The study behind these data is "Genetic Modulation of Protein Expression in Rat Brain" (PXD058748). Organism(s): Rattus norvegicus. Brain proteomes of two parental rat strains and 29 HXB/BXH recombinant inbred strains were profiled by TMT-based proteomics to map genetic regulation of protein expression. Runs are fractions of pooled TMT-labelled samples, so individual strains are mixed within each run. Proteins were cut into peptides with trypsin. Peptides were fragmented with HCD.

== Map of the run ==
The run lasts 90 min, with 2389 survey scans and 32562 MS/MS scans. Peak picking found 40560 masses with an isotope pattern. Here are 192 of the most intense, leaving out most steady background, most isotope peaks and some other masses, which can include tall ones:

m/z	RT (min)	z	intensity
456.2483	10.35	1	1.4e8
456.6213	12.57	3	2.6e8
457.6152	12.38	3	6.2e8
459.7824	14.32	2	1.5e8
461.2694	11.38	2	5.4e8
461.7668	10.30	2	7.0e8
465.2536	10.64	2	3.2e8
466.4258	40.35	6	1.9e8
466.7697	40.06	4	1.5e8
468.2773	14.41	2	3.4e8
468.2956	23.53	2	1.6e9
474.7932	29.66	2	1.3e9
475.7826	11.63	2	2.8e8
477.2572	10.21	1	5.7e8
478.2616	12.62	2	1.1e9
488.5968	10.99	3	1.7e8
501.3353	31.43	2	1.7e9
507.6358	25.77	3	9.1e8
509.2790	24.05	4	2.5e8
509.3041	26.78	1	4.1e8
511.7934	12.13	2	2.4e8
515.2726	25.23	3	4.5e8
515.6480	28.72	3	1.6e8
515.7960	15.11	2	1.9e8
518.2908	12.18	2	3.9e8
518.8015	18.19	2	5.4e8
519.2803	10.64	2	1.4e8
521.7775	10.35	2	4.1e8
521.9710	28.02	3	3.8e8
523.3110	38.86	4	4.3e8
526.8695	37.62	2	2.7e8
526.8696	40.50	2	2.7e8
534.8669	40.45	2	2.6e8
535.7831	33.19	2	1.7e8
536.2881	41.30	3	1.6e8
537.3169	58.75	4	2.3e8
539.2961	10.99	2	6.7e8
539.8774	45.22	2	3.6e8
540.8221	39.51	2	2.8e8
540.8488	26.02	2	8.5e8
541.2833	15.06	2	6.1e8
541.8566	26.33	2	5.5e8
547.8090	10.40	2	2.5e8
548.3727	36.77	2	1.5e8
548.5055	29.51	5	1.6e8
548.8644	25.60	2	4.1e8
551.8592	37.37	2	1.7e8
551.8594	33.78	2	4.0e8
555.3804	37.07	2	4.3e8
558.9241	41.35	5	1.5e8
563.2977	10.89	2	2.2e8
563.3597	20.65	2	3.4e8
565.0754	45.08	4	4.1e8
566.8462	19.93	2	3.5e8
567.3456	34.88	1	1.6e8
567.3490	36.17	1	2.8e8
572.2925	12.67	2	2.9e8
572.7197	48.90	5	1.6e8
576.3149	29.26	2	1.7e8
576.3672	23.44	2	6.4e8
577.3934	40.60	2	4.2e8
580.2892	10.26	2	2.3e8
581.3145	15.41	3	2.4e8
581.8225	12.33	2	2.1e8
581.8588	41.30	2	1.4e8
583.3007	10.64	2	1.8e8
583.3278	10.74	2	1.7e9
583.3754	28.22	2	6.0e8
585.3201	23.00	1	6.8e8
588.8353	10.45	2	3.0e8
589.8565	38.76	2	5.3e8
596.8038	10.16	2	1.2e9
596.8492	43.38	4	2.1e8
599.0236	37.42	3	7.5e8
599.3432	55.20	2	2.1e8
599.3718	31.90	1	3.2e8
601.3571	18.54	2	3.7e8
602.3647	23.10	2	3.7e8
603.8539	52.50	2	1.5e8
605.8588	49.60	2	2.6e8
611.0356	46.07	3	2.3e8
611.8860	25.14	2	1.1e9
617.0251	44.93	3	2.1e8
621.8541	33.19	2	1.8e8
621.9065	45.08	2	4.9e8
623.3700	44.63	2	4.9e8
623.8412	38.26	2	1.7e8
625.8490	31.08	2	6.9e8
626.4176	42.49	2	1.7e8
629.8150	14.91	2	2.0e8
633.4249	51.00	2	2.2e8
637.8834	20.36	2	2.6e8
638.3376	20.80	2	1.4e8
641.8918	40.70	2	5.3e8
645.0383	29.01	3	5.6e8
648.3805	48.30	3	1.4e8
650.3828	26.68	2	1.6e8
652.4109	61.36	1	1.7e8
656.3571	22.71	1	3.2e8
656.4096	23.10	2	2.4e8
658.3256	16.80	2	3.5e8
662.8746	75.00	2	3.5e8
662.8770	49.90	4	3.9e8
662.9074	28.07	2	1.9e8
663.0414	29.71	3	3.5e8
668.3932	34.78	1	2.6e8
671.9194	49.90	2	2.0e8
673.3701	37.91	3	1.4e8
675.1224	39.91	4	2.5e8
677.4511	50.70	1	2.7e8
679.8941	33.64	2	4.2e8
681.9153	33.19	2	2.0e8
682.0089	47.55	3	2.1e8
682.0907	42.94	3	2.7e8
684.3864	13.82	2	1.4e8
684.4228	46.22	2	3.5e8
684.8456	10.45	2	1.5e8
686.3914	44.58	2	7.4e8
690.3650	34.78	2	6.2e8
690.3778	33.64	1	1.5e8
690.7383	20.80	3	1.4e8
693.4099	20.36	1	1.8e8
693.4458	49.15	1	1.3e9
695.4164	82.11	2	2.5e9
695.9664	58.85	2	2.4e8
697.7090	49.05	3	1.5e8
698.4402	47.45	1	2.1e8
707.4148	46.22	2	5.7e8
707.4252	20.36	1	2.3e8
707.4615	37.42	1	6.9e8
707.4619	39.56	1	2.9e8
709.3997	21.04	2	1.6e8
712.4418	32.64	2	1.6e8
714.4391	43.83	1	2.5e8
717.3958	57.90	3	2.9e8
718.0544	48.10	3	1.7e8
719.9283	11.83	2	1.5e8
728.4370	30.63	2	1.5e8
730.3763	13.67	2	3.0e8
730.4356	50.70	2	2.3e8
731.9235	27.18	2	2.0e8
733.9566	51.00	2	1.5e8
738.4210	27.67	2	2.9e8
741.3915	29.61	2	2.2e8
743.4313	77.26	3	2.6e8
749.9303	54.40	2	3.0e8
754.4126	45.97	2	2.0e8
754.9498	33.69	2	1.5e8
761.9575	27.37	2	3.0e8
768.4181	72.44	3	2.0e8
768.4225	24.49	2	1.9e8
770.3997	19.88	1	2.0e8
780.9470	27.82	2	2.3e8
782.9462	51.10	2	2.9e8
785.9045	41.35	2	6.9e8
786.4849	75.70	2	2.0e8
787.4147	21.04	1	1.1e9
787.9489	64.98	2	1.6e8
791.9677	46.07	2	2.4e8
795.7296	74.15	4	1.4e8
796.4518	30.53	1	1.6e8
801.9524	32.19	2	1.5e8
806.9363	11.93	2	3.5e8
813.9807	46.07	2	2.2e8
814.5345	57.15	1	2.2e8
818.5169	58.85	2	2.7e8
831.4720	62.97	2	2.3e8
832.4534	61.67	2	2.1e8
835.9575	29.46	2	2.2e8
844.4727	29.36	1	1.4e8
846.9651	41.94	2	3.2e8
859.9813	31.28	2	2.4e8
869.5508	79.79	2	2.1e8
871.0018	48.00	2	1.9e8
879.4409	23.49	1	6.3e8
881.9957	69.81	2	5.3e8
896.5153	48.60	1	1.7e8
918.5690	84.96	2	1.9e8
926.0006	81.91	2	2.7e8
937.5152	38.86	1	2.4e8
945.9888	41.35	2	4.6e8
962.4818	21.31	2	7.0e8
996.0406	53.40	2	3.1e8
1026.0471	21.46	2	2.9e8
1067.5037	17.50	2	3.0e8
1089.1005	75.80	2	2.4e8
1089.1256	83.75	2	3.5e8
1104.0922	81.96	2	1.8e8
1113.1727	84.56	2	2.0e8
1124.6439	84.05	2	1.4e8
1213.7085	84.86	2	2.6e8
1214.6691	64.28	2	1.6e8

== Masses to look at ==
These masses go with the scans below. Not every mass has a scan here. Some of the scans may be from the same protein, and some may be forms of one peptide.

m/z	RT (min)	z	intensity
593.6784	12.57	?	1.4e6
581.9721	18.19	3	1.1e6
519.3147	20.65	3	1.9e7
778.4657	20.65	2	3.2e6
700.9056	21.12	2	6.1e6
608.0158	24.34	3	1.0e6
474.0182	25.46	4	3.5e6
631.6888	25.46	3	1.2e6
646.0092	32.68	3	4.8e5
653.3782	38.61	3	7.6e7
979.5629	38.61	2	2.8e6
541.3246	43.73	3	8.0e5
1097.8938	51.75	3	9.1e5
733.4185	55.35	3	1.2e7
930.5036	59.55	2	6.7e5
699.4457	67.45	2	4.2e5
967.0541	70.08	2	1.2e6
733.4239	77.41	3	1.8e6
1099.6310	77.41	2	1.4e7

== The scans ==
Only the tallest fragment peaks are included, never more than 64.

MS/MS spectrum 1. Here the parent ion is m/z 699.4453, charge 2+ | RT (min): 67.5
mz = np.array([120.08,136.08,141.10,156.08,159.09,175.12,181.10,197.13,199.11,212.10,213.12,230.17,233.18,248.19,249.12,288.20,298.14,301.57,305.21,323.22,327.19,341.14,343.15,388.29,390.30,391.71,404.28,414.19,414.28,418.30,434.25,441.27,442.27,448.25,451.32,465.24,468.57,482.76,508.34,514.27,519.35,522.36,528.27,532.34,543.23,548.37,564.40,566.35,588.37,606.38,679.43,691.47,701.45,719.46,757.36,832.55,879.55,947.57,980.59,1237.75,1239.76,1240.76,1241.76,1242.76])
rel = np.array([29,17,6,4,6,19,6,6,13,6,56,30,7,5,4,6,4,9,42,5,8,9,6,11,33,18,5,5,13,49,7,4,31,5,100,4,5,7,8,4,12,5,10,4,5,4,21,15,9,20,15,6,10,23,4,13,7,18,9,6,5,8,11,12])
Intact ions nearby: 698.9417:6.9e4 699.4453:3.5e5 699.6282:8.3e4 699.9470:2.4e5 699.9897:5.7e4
Top hit: [TMTpro]-ITSLLDK[TMTpro]
How sure: strong
What each peak is: 451.32 (y1), 418.30 (b1), 305.21 (whole tag), 390.30 (a1), 719.46 (b4), 606.38 (b3), 947.57 (b6), 566.35 (y2), 679.43 (y3), 832.55 (b5), 519.35 (b2), 701.45 (b4-H2O), 588.37 (b3-H2O), 980.59 (y6), 879.55 (y5), 691.47 (a4)

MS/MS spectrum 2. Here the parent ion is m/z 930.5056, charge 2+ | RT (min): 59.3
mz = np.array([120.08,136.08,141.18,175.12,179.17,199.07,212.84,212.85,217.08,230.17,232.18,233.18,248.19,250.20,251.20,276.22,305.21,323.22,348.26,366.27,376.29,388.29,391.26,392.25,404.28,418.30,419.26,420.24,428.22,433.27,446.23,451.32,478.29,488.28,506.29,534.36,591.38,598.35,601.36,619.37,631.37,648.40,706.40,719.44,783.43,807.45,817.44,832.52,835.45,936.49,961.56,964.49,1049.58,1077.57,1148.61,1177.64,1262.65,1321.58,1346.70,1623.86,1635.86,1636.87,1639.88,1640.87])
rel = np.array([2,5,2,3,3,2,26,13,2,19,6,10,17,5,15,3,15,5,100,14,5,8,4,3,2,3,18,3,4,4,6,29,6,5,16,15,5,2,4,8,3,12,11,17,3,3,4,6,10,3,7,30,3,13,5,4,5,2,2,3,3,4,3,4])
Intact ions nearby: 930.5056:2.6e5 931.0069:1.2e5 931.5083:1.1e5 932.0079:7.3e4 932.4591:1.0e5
Top hit: [TMTpro]-NSLSEEIANM[Oxidation]K[TMTpro]
How sure: very strong
What each peak is: 964.49 (b6), 451.32 (y1), 419.26 (b1), 719.44 (y4-CH4SO), 506.29 (b2), 305.21 (whole tag), 534.36 (y2-CH4SO), 1077.57 (b7), 648.40 (y3-CH4SO), 706.40 (b4), 835.45 (b5), 619.37 (b3), 961.56 (y6-CH4SO), 478.29 (a2), 832.52 (y5-CH4SO), 1148.61 (b8), 591.38 (a3), 488.28 (b2-H2O), 1262.65 (b9), 391.26 (a1), 601.36 (b3-H2O), 1177.64 (y8-CH4SO), 817.44 (b5-H2O), 807.45 (a5), 1049.58 (a7), 936.49 (a6), 783.43 (y4), 598.35 (y2)

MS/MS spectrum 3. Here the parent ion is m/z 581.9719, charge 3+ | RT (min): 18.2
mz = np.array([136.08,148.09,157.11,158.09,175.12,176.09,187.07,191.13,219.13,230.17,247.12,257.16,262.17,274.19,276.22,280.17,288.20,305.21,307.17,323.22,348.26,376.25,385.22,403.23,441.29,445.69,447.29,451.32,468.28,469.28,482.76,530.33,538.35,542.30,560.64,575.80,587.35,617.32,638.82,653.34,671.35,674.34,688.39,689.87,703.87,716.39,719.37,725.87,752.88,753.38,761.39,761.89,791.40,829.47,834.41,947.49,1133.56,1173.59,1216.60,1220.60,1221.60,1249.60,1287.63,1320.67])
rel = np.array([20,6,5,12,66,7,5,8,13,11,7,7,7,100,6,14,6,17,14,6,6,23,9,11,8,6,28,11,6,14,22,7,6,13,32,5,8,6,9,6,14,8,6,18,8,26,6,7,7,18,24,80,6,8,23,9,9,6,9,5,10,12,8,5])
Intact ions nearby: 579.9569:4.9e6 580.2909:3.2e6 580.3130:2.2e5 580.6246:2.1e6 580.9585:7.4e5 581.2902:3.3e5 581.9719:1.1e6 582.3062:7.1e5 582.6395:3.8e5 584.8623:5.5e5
Top hit: [TMTpro]-AAM[Oxidation]GELYEREVR
How sure: very strong
What each peak is: 274.19 (y2), 175.12 (y1), 560.64 (p-CH4SO³⁺), 447.29 (b2), 716.39 (b5-CH4SO), 376.25 (b1), 834.41 (y6-NH3), 482.76 (y7²⁺), 136.08 (Y immonium), 305.21 (whole tag), 280.17 (y4²⁺), 671.35 (b9²⁺), 542.30 (y4-NH3), 158.09 (y1-NH3), 403.23 (y3), 947.49 (y7-NH3), 385.22 (y3-H2O), 1133.56 (y9-NH3), 587.35 (b4-CH4SO), 829.47 (b6-CH4SO), 257.16 (y2-NH3), 530.33 (b3-CH4SO), 348.26 (a1), 187.07 (internal-GE), 157.11 (y1-H2O), 575.80 (y9²⁺)

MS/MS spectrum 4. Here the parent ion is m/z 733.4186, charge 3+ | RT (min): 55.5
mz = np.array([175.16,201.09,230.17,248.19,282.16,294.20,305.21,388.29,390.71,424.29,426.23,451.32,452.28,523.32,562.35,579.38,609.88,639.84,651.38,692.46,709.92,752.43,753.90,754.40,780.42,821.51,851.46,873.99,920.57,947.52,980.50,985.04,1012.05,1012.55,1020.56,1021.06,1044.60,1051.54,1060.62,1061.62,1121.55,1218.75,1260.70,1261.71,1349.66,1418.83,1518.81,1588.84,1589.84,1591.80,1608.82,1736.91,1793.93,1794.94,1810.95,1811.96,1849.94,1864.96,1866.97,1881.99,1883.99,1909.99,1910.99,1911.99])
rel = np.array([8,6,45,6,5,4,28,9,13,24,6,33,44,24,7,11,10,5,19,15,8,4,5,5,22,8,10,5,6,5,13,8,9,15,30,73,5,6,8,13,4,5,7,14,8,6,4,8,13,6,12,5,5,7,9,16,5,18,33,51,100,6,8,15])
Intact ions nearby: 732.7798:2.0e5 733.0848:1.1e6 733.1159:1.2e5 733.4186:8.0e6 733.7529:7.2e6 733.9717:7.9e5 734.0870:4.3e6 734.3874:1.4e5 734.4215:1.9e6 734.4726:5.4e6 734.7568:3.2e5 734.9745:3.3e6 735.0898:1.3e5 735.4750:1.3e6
Top hit: [TMTpro]-FAQEAEAARVELQK[TMTpro]
How sure: very strong
What each peak is: 452.28 (b1), 451.32 (y1), 305.21 (whole tag), 523.32 (b2), 424.29 (a1), 780.42 (b4), 651.38 (b3), 692.46 (y3), 980.50 (b6), 579.38 (y2), 851.46 (b5), 609.88 (y8²⁺), 709.92 (y10²⁺), 821.51 (y4), 562.35 (y2-NH3), 1051.54 (b7), 920.57 (y5), 1418.83 (y10), 873.99 (y13²⁺), 754.40 (b11²⁺ isotope), 639.84 (b9²⁺), 1218.75 (y8), 753.90 (b11²⁺), 752.43 (a4)

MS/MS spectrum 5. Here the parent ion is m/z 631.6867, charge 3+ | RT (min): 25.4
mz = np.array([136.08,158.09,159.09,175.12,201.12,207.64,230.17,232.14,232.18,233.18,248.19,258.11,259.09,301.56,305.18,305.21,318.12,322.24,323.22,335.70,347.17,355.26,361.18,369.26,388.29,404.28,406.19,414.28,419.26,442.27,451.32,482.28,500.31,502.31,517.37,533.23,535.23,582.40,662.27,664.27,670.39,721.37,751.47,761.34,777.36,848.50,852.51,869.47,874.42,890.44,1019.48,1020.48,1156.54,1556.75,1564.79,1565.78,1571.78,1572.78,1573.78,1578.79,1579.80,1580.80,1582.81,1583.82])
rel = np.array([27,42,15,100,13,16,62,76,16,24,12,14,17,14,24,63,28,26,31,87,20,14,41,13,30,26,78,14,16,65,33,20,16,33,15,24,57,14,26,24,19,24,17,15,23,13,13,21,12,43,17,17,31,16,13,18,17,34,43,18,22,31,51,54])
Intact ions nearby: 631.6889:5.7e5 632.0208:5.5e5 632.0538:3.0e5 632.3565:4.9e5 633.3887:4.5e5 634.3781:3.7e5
Top hit: [TMTpro]-K[TMTpro]HELLEEAC[Carbamidomethyl]R
How sure: very strong
What each peak is: 175.12 (y1), 406.19 (y3), 305.21 (whole tag), 535.23 (y4), 890.44 (y7), 158.09 (y1-NH3), 502.31 (b3²⁺), 1156.54 (y9), 318.12 (y2-NH3), 664.27 (y5), 777.36 (y6), 1020.48 (y8 isotope), 1019.48 (y8), 369.26 (b1²⁺)

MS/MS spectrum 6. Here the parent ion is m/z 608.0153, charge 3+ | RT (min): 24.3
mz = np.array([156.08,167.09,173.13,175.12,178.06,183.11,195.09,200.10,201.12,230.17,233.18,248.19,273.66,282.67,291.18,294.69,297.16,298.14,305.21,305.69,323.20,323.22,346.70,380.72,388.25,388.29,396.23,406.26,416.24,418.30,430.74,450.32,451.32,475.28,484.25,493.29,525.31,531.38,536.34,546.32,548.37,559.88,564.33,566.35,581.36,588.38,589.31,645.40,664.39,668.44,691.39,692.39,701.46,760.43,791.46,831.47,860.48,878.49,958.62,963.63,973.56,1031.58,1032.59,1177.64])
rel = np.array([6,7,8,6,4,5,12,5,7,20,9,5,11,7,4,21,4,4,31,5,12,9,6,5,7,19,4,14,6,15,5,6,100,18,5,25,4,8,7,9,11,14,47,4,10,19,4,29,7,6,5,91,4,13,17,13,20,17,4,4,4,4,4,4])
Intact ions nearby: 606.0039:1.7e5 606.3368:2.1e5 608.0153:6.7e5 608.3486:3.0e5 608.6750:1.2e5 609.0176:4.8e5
Top hit: [TMTpro]-TSAQVSLADGHK[TMTpro]
How sure: very strong
What each peak is: 451.32 (y1), 692.39 (b4), 564.33 (b3), 305.21 (whole tag), 645.40 (y3), 493.29 (b2), 294.69 (y2²⁺), 860.48 (b6-H2O), 588.38 (y2), 475.28 (b2-H2O), 878.49 (b6), 791.46 (b5), 406.26 (b1), 831.47 (y5), 760.43 (y4), 323.20 (y3²⁺), 195.09 (internal-GH), 546.32 (b3-H2O), 173.13 (internal-SL-CO), 664.39 (a4), 201.12 (internal-SL), 167.09 (internal-GH-CO), 536.34 (a3), 416.24 (y5²⁺), 380.72 (y4²⁺), 200.10 (internal-AQ), 183.11 (internal-SL-H2O), 1032.59 (y7 isotope), 1031.58 (y7), 1177.64 (b9), 973.56 (b7-H2O)

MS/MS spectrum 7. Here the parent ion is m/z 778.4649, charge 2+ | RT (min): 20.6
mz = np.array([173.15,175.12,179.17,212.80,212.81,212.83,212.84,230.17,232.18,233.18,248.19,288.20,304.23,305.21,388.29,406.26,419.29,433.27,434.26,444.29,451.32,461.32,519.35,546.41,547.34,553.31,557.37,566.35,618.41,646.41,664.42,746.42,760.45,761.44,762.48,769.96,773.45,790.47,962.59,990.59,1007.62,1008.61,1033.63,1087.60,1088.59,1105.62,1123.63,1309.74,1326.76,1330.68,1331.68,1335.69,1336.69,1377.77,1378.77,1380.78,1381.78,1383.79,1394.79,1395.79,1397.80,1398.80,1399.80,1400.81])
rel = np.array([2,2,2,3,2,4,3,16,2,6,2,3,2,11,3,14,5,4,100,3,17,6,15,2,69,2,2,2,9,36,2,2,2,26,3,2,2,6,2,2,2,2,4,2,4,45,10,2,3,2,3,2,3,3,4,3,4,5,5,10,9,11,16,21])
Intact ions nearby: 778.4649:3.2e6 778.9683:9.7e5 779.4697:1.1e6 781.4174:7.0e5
Top hit: [TMTpro]-RLSETVDK[TMTpro]
How sure: strong
What each peak is: 1105.62 (b7), 451.32 (y1), 305.21 (whole tag), 790.47 (b4), 461.32 (b1), 1088.59 (b7-NH3), 762.48 (a4), 962.59 (a6), 990.59 (b6), 566.35 (y2), 1087.60 (b7-H2O), 769.96 (p-NH3²⁺), 773.45 (b4-NH3), 557.37 (b2-NH3), 546.41 (a2), 553.31 (b7²⁺)

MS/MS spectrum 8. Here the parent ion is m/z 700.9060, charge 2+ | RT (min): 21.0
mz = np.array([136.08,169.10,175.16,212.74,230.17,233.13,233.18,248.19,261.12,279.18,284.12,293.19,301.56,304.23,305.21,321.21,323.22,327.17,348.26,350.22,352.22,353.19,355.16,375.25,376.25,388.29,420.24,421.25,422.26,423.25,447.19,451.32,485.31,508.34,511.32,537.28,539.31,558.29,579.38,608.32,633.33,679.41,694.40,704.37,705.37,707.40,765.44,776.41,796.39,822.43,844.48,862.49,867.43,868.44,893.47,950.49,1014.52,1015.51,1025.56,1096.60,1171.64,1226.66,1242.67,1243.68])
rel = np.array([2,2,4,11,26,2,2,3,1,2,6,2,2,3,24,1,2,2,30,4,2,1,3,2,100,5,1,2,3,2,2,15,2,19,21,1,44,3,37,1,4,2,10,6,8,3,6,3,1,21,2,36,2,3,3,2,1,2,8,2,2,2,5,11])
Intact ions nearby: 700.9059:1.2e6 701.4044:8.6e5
Top hit: [TMTpro]-AYPADAGK[TMTpro]
How sure: very strong
What each peak is: 376.25 (b1), 539.31 (b2), 579.38 (y3), 862.49 (y6), 348.26 (a1), 305.21 (whole tag), 511.32 (a2), 822.43 (b5), 508.34 (y2), 451.32 (y1), 694.40 (y4), 1025.56 (y7), 765.44 (y5), 284.12 (internal-PAD), 355.16 (internal-PADA), 893.47 (b6), 707.40 (b4), 169.10 (internal-PA), 447.19 (internal-YPAD), 136.08 (Y immonium), 844.48 (y6-H2O), 679.41 (a4), 950.49 (b7), 233.13 (internal-YP-CO), 261.12 (internal-YP)

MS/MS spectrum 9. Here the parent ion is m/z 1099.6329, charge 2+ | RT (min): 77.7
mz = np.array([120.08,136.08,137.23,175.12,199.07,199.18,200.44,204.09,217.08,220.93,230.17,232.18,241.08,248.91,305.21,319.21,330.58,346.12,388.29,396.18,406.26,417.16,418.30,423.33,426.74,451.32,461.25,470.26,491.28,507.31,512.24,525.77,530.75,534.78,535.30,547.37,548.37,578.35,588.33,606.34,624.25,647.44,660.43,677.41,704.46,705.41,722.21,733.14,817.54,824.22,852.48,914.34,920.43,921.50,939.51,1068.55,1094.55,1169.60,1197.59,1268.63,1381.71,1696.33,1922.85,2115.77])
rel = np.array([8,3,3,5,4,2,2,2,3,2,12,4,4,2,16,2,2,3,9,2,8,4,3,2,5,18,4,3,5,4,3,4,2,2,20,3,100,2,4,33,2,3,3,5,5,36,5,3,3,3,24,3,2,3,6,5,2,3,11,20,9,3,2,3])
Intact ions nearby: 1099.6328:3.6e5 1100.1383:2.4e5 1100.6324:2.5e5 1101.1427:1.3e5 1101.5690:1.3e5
Top hit: [TMTpro]-TEAVFSEEALIGVPK[TMTpro]
How sure: very strong
What each peak is: 548.37 (y2), 705.41 (b4), 606.34 (b3), 852.48 (b5), 535.30 (b2), 1268.63 (b9), 451.32 (y1), 305.21 (whole tag), 1197.59 (b8), 1381.71 (b10), 406.26 (b1), 120.08 (F immonium), 939.51 (b6), 704.46 (y4), 1068.55 (b7), 677.41 (a4), 507.31 (a2), 199.07 (internal-SE-H2O), 588.33 (b3-H2O), 417.16 (internal-SEEA), 647.44 (y3), 346.12 (internal-SEE), 921.50 (b6-H2O), 817.54 (y5), 1169.60 (a8), 217.08 (internal-SE), 578.35 (a3)

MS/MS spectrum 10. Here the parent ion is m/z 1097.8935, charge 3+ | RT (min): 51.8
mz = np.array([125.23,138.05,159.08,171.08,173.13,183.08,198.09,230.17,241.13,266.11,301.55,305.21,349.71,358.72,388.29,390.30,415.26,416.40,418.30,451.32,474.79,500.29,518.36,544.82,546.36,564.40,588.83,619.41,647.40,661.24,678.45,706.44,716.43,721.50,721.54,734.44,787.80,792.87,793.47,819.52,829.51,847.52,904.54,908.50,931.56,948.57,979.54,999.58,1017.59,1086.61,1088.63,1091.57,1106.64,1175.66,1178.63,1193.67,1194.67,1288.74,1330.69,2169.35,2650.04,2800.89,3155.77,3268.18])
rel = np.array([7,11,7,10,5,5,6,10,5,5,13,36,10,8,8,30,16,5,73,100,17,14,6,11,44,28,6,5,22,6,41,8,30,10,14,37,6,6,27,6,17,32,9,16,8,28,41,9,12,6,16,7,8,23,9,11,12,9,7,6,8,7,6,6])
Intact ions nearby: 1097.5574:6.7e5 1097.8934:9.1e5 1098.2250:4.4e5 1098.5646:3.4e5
Top hit: [TMTpro]-IQTSLTSASLGSADENSM[Oxidation]AQADDNLK[TMTpro]
How sure: strong
What each peak is: 451.32 (y1), 418.30 (b1), 546.36 (b2), 979.54 (y6), 678.45 (y3), 734.44 (b4), 305.21 (whole tag), 847.52 (b5), 390.30 (a1), 716.43 (b4-H2O), 564.40 (y2), 948.57 (b6), 793.47 (y4), 1175.66 (b9-H2O), 647.40 (b3), 829.51 (b5-H2O), 1088.63 (b8-H2O), 908.50 (y5), 1194.67 (b9 isotope), 1017.59 (b7-H2O), 1193.67 (b9), 1178.63 (y8), 1288.74 (b10-H2O), 706.44 (a4), 1106.64 (b8), 159.08 (internal-SA), 819.52 (a5), 518.36 (a2), 619.41 (a3)

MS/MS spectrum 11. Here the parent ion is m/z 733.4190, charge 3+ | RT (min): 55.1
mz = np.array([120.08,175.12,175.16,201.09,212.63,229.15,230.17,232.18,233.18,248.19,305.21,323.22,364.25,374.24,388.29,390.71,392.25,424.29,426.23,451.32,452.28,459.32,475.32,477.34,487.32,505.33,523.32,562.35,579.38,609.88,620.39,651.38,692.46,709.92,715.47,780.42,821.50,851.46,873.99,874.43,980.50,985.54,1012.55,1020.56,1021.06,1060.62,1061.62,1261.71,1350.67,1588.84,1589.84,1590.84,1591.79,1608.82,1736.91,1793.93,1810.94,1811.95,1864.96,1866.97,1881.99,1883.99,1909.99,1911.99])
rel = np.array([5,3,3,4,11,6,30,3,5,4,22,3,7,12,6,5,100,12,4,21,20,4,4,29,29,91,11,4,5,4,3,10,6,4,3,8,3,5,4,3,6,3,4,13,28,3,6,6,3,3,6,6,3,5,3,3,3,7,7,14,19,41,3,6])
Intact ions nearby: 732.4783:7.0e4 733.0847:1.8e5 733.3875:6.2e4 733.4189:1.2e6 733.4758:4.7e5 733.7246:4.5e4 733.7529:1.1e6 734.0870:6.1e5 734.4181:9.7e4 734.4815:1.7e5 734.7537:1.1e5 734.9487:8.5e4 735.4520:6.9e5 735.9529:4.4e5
The same precursor as scan 4 and at about the same time. The peaks in common include scan 4's b6, y1, y2, y3, y4, y8²⁺, y10²⁺ and y13²⁺.
Top hit: [TMTpro]-FAQEAEAARVELQK[TMTpro]
How sure: very strong
What each peak is: 305.21 (whole tag), 451.32 (y1), 452.28 (b1), 424.29 (a1), 523.32 (b2), 651.38 (b3), 780.42 (b4), 692.46 (y3), 980.50 (b6), 579.38 (y2), 120.08 (F immonium), 851.46 (b5), 709.92 (y10²⁺), 609.88 (y8²⁺), 873.99 (y13²⁺), 562.35 (y2-NH3), 821.50 (y4)

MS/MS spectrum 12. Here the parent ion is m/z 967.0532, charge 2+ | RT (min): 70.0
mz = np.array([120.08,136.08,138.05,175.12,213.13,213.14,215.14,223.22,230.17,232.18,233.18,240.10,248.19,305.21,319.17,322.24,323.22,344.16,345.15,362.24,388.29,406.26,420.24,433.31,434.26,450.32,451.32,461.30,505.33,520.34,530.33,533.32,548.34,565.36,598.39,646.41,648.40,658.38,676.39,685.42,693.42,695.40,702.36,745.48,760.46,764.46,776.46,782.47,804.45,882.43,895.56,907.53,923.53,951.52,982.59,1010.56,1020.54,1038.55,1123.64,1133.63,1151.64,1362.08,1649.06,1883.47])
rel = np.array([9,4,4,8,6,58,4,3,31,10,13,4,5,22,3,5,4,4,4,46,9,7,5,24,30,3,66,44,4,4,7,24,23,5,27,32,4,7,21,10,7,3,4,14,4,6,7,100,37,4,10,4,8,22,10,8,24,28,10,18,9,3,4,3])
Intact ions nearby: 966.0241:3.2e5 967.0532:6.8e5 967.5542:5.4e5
Top hit: [TMTpro]-GVSQQFSLPSFK[TMTpro]
How sure: very strong
What each peak is: 782.47 (y4), 451.32 (y1), 362.24 (b1), 461.30 (b2), 804.45 (b5), 1038.55 (b7), 598.39 (y2), 433.31 (a2), 1020.54 (b7-H2O), 548.34 (b3), 951.52 (b6), 305.21 (whole tag), 676.39 (b4), 1133.63 (b8-H2O), 895.56 (y5), 685.42 (y3), 982.59 (y6), 1123.64 (a8), 1151.64 (b8), 120.08 (F immonium), 923.53 (a6), 1010.56 (a7), 776.46 (a5), 658.38 (b4-H2O), 530.33 (b3-H2O), 764.46 (y4-H2O), 520.34 (a3), 648.40 (a4), 344.16 (internal-SQQ)

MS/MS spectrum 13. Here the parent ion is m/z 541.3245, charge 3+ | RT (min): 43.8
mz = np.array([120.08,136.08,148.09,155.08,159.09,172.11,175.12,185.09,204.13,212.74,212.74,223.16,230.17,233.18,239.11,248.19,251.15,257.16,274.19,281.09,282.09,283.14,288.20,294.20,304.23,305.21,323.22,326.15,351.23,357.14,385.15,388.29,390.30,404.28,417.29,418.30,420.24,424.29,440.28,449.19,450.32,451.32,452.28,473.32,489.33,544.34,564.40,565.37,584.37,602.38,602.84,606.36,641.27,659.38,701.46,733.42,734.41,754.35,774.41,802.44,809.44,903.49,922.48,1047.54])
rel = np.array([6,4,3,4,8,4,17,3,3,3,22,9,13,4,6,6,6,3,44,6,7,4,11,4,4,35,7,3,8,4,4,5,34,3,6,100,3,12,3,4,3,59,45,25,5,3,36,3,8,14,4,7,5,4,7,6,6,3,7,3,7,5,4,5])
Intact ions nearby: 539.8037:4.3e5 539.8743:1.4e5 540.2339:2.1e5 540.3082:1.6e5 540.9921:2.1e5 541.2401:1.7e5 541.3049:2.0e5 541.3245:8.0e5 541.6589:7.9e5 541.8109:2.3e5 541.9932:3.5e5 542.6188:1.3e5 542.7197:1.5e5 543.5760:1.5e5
Top hit: [TMTpro]-IPSMSTHIK[TMTpro]
How sure: very strong
What each peak is: 418.30 (b1), 451.32 (y1), 564.40 (y2), 305.21 (whole tag), 390.30 (a1), 602.38 (b3), 223.16 (internal-HI-CO), 584.37 (b3-H2O), 351.23 (y3²⁺), 701.46 (y3), 251.15 (internal-HI), 733.42 (b4), 239.11 (internal-TH), 641.27 (internal-PSMSTH), 903.49 (b6-H2O), 602.84 (y8²⁺), 326.15 (internal-STH), 185.09 (internal-PS), 802.44 (b5-H2O)

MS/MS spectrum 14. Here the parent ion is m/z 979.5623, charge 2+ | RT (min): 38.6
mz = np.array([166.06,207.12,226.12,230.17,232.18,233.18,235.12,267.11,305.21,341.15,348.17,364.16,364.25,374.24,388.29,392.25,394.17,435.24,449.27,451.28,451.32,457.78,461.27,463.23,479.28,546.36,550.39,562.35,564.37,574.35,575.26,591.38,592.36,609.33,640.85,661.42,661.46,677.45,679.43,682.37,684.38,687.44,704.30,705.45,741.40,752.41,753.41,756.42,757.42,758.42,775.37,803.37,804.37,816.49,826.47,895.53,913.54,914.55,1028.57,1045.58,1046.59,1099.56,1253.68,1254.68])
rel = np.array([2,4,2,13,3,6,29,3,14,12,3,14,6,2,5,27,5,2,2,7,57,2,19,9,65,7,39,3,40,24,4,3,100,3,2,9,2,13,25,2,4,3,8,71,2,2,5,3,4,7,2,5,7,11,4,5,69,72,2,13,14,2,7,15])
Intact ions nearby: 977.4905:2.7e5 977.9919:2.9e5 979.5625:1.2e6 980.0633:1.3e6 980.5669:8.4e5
Top hit: [TMTpro]-SSIIPQDPHEVK[TMTpro]
How sure: very strong
What each peak is: 592.36 (b3), 914.55 (y5 isotope), 705.45 (b4), 913.54 (y5), 479.28 (b2), 451.32 (y1), 564.37 (a3), 550.39 (y2), 235.12 (internal-PH), 392.25 (b1), 679.43 (y3), 574.35 (b3-H2O), 461.27 (b2-H2O), 305.21 (whole tag), 364.16 (internal-PHE), 1046.59 (b7 isotope), 677.45 (a4), 1045.58 (b7), 341.15 (internal-PQD), 816.49 (y4), 661.42 (y3-H2O), 463.23 (internal-PHEV), 704.30 (internal-PQDPHE), 451.28 (a2), 1253.68 (y8), 364.25 (a1), 895.53 (y5-H2O), 207.12 (internal-PH-CO), 575.26 (internal-PQDPH), 267.11 (internal-HE), 687.44 (b4-H2O), 226.12 (internal-PQ), 1028.57 (y6)

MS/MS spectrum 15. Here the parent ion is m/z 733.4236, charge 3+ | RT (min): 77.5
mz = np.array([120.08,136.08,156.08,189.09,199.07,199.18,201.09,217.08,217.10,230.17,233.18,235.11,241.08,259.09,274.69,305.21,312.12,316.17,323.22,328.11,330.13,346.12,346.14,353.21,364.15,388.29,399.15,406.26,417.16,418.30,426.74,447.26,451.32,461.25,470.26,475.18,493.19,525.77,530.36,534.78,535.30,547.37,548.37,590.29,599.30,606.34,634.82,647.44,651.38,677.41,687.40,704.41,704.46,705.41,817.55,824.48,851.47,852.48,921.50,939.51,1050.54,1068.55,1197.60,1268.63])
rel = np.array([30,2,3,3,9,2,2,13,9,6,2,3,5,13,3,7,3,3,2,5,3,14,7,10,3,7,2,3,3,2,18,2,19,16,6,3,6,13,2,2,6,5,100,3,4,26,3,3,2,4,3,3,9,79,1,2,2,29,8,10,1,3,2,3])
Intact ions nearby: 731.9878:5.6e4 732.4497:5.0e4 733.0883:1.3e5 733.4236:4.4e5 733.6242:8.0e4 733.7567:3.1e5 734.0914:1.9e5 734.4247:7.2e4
Same neutral mass as scan 9, in a different charge state and at about the same time. Recurring here: scan 9's b7, b8, b9, y1, y2, y3, y4 and y5.
Top hit: [TMTpro]-TEAVFSEEALIGVPK[TMTpro]
How sure: very strong
What each peak is: 548.37 (y2), 705.41 (b4), 120.08 (F immonium), 852.48 (b5), 606.34 (b3), 451.32 (y1), 346.12 (internal-SEE), 259.09 (internal-EE), 217.08 (internal-SE), 939.51 (b6), 217.10 (internal-FS-H2O), 704.46 (y4), 199.07 (internal-SE-H2O), 921.50 (b6-H2O), 305.21 (whole tag), 346.14 (internal-FSE-H2O), 493.19 (internal-FSEE), 535.30 (b2), 241.08 (internal-EE-H2O), 328.11 (internal-SEE-H2O), 677.41 (a4), 406.26 (b1), 235.11 (internal-FS), 189.09 (internal-SE-CO), 647.44 (y3), 417.16 (internal-SEEA), 330.13 (internal-EEA), 1068.55 (b7), 1268.63 (b9), 312.12 (internal-EEA-H2O), 274.69 (y2²⁺), 364.15 (internal-FSE), 687.40 (b4-H2O), 201.09 (internal-EA), 1197.60 (b8), 824.48 (a5), 530.36 (y2-H2O), 817.55 (y5), 1050.54 (b7-H2O)

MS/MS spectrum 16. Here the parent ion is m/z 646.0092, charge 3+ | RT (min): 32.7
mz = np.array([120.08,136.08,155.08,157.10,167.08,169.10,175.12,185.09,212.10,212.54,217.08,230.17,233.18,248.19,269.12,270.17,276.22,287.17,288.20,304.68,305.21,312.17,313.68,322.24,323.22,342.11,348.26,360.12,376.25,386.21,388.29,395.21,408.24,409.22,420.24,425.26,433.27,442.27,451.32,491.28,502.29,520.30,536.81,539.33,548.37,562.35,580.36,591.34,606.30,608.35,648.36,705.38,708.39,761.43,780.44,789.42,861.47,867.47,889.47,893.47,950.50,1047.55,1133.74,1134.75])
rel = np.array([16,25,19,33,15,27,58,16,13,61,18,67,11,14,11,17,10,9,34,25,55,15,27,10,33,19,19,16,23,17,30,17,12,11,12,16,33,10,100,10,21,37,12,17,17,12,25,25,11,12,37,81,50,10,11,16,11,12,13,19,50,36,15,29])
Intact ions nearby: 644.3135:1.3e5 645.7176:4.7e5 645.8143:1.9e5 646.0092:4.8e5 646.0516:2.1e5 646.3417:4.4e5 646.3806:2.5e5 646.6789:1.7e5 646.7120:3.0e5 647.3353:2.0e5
Top hit: [TMTpro]-AGSAGGPSPGGGAPWHLR
How sure: very strong
What each peak is: 705.38 (b6), 175.12 (y1), 305.21 (whole tag), 950.50 (y9), 708.39 (y5), 520.30 (b3), 648.36 (b5), 1047.55 (y10), 288.20 (y2), 433.27 (b2), 591.34 (b4), 376.25 (b1), 502.29 (b3-H2O), 893.47 (y8), 348.26 (a1), 425.26 (y3), 889.47 (b8), 212.10 (internal-GGP), 408.24 (y3-NH3), 861.47 (a8), 269.12 (internal-PGGG)

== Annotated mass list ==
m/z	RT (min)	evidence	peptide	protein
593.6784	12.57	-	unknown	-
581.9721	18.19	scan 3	[TMTpro]-AAM[Oxidation]GELYEREVR	Nefh
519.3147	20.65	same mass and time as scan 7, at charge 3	[TMTpro]-RLSETVDK[TMTpro]	Ppfia3
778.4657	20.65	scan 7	[TMTpro]-RLSETVDK[TMTpro]	Ppfia3
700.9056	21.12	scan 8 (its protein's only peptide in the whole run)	[TMTpro]-AYPADAGK[TMTpro]	Rab3 GTPase-activating protein catalytic subunit (A6IBW4) (rests on one peptide)
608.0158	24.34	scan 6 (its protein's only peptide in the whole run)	[TMTpro]-TSAQVSLADGHK[TMTpro]	Vwa5al1 (rests on one peptide)
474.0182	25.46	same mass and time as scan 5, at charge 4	[TMTpro]-K[TMTpro]HELLEEAC[Carbamidomethyl]R	Ppfia3
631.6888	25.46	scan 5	[TMTpro]-K[TMTpro]HELLEEAC[Carbamidomethyl]R	Ppfia3
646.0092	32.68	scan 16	[TMTpro]-AGSAGGPSPGGGAPWHLR	Pitpnm3
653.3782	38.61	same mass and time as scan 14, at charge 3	[TMTpro]-SSIIPQDPHEVK[TMTpro]	Dmxl2
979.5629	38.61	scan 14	[TMTpro]-SSIIPQDPHEVK[TMTpro]	Dmxl2
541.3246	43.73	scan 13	[TMTpro]-IPSMSTHIK[TMTpro]	Nefh
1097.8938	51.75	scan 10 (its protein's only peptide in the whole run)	[TMTpro]-IQTSLTSASLGSADENSM[Oxidation]AQADDNLK[TMTpro]	Tsc2 (rests on one peptide)
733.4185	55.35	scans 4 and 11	[TMTpro]-FAQEAEAARVELQK[TMTpro]	Nefh
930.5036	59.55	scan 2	[TMTpro]-NSLSEEIANM[Oxidation]K[TMTpro]	Ppfia3
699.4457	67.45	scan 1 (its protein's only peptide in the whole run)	[TMTpro]-ITSLLDK[TMTpro]	Kalrn (rests on one peptide)
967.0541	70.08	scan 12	[TMTpro]-GVSQQFSLPSFK[TMTpro]	Mgrn1
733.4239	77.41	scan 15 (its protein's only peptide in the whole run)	[TMTpro]-TEAVFSEEALIGVPK[TMTpro]	Mecr (rests on one peptide)
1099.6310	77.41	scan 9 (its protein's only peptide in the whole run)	[TMTpro]-TEAVFSEEALIGVPK[TMTpro]	Mecr (rests on one peptide)

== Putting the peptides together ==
- Scans 2, 5 and 7: 3 peptides of Liprin-alpha-3 (Ppfia3, Q91Z79). These scans cover residues 429-436, 460-470 and 819-828 of its 1192 residues.
- Scans 3, 4, 11 and 13: 3 peptides of Neurofilament heavy polypeptide (Nefh, P16884). These scans cover residues 136-147, 201-214 and 425-433 of its 1072 residues.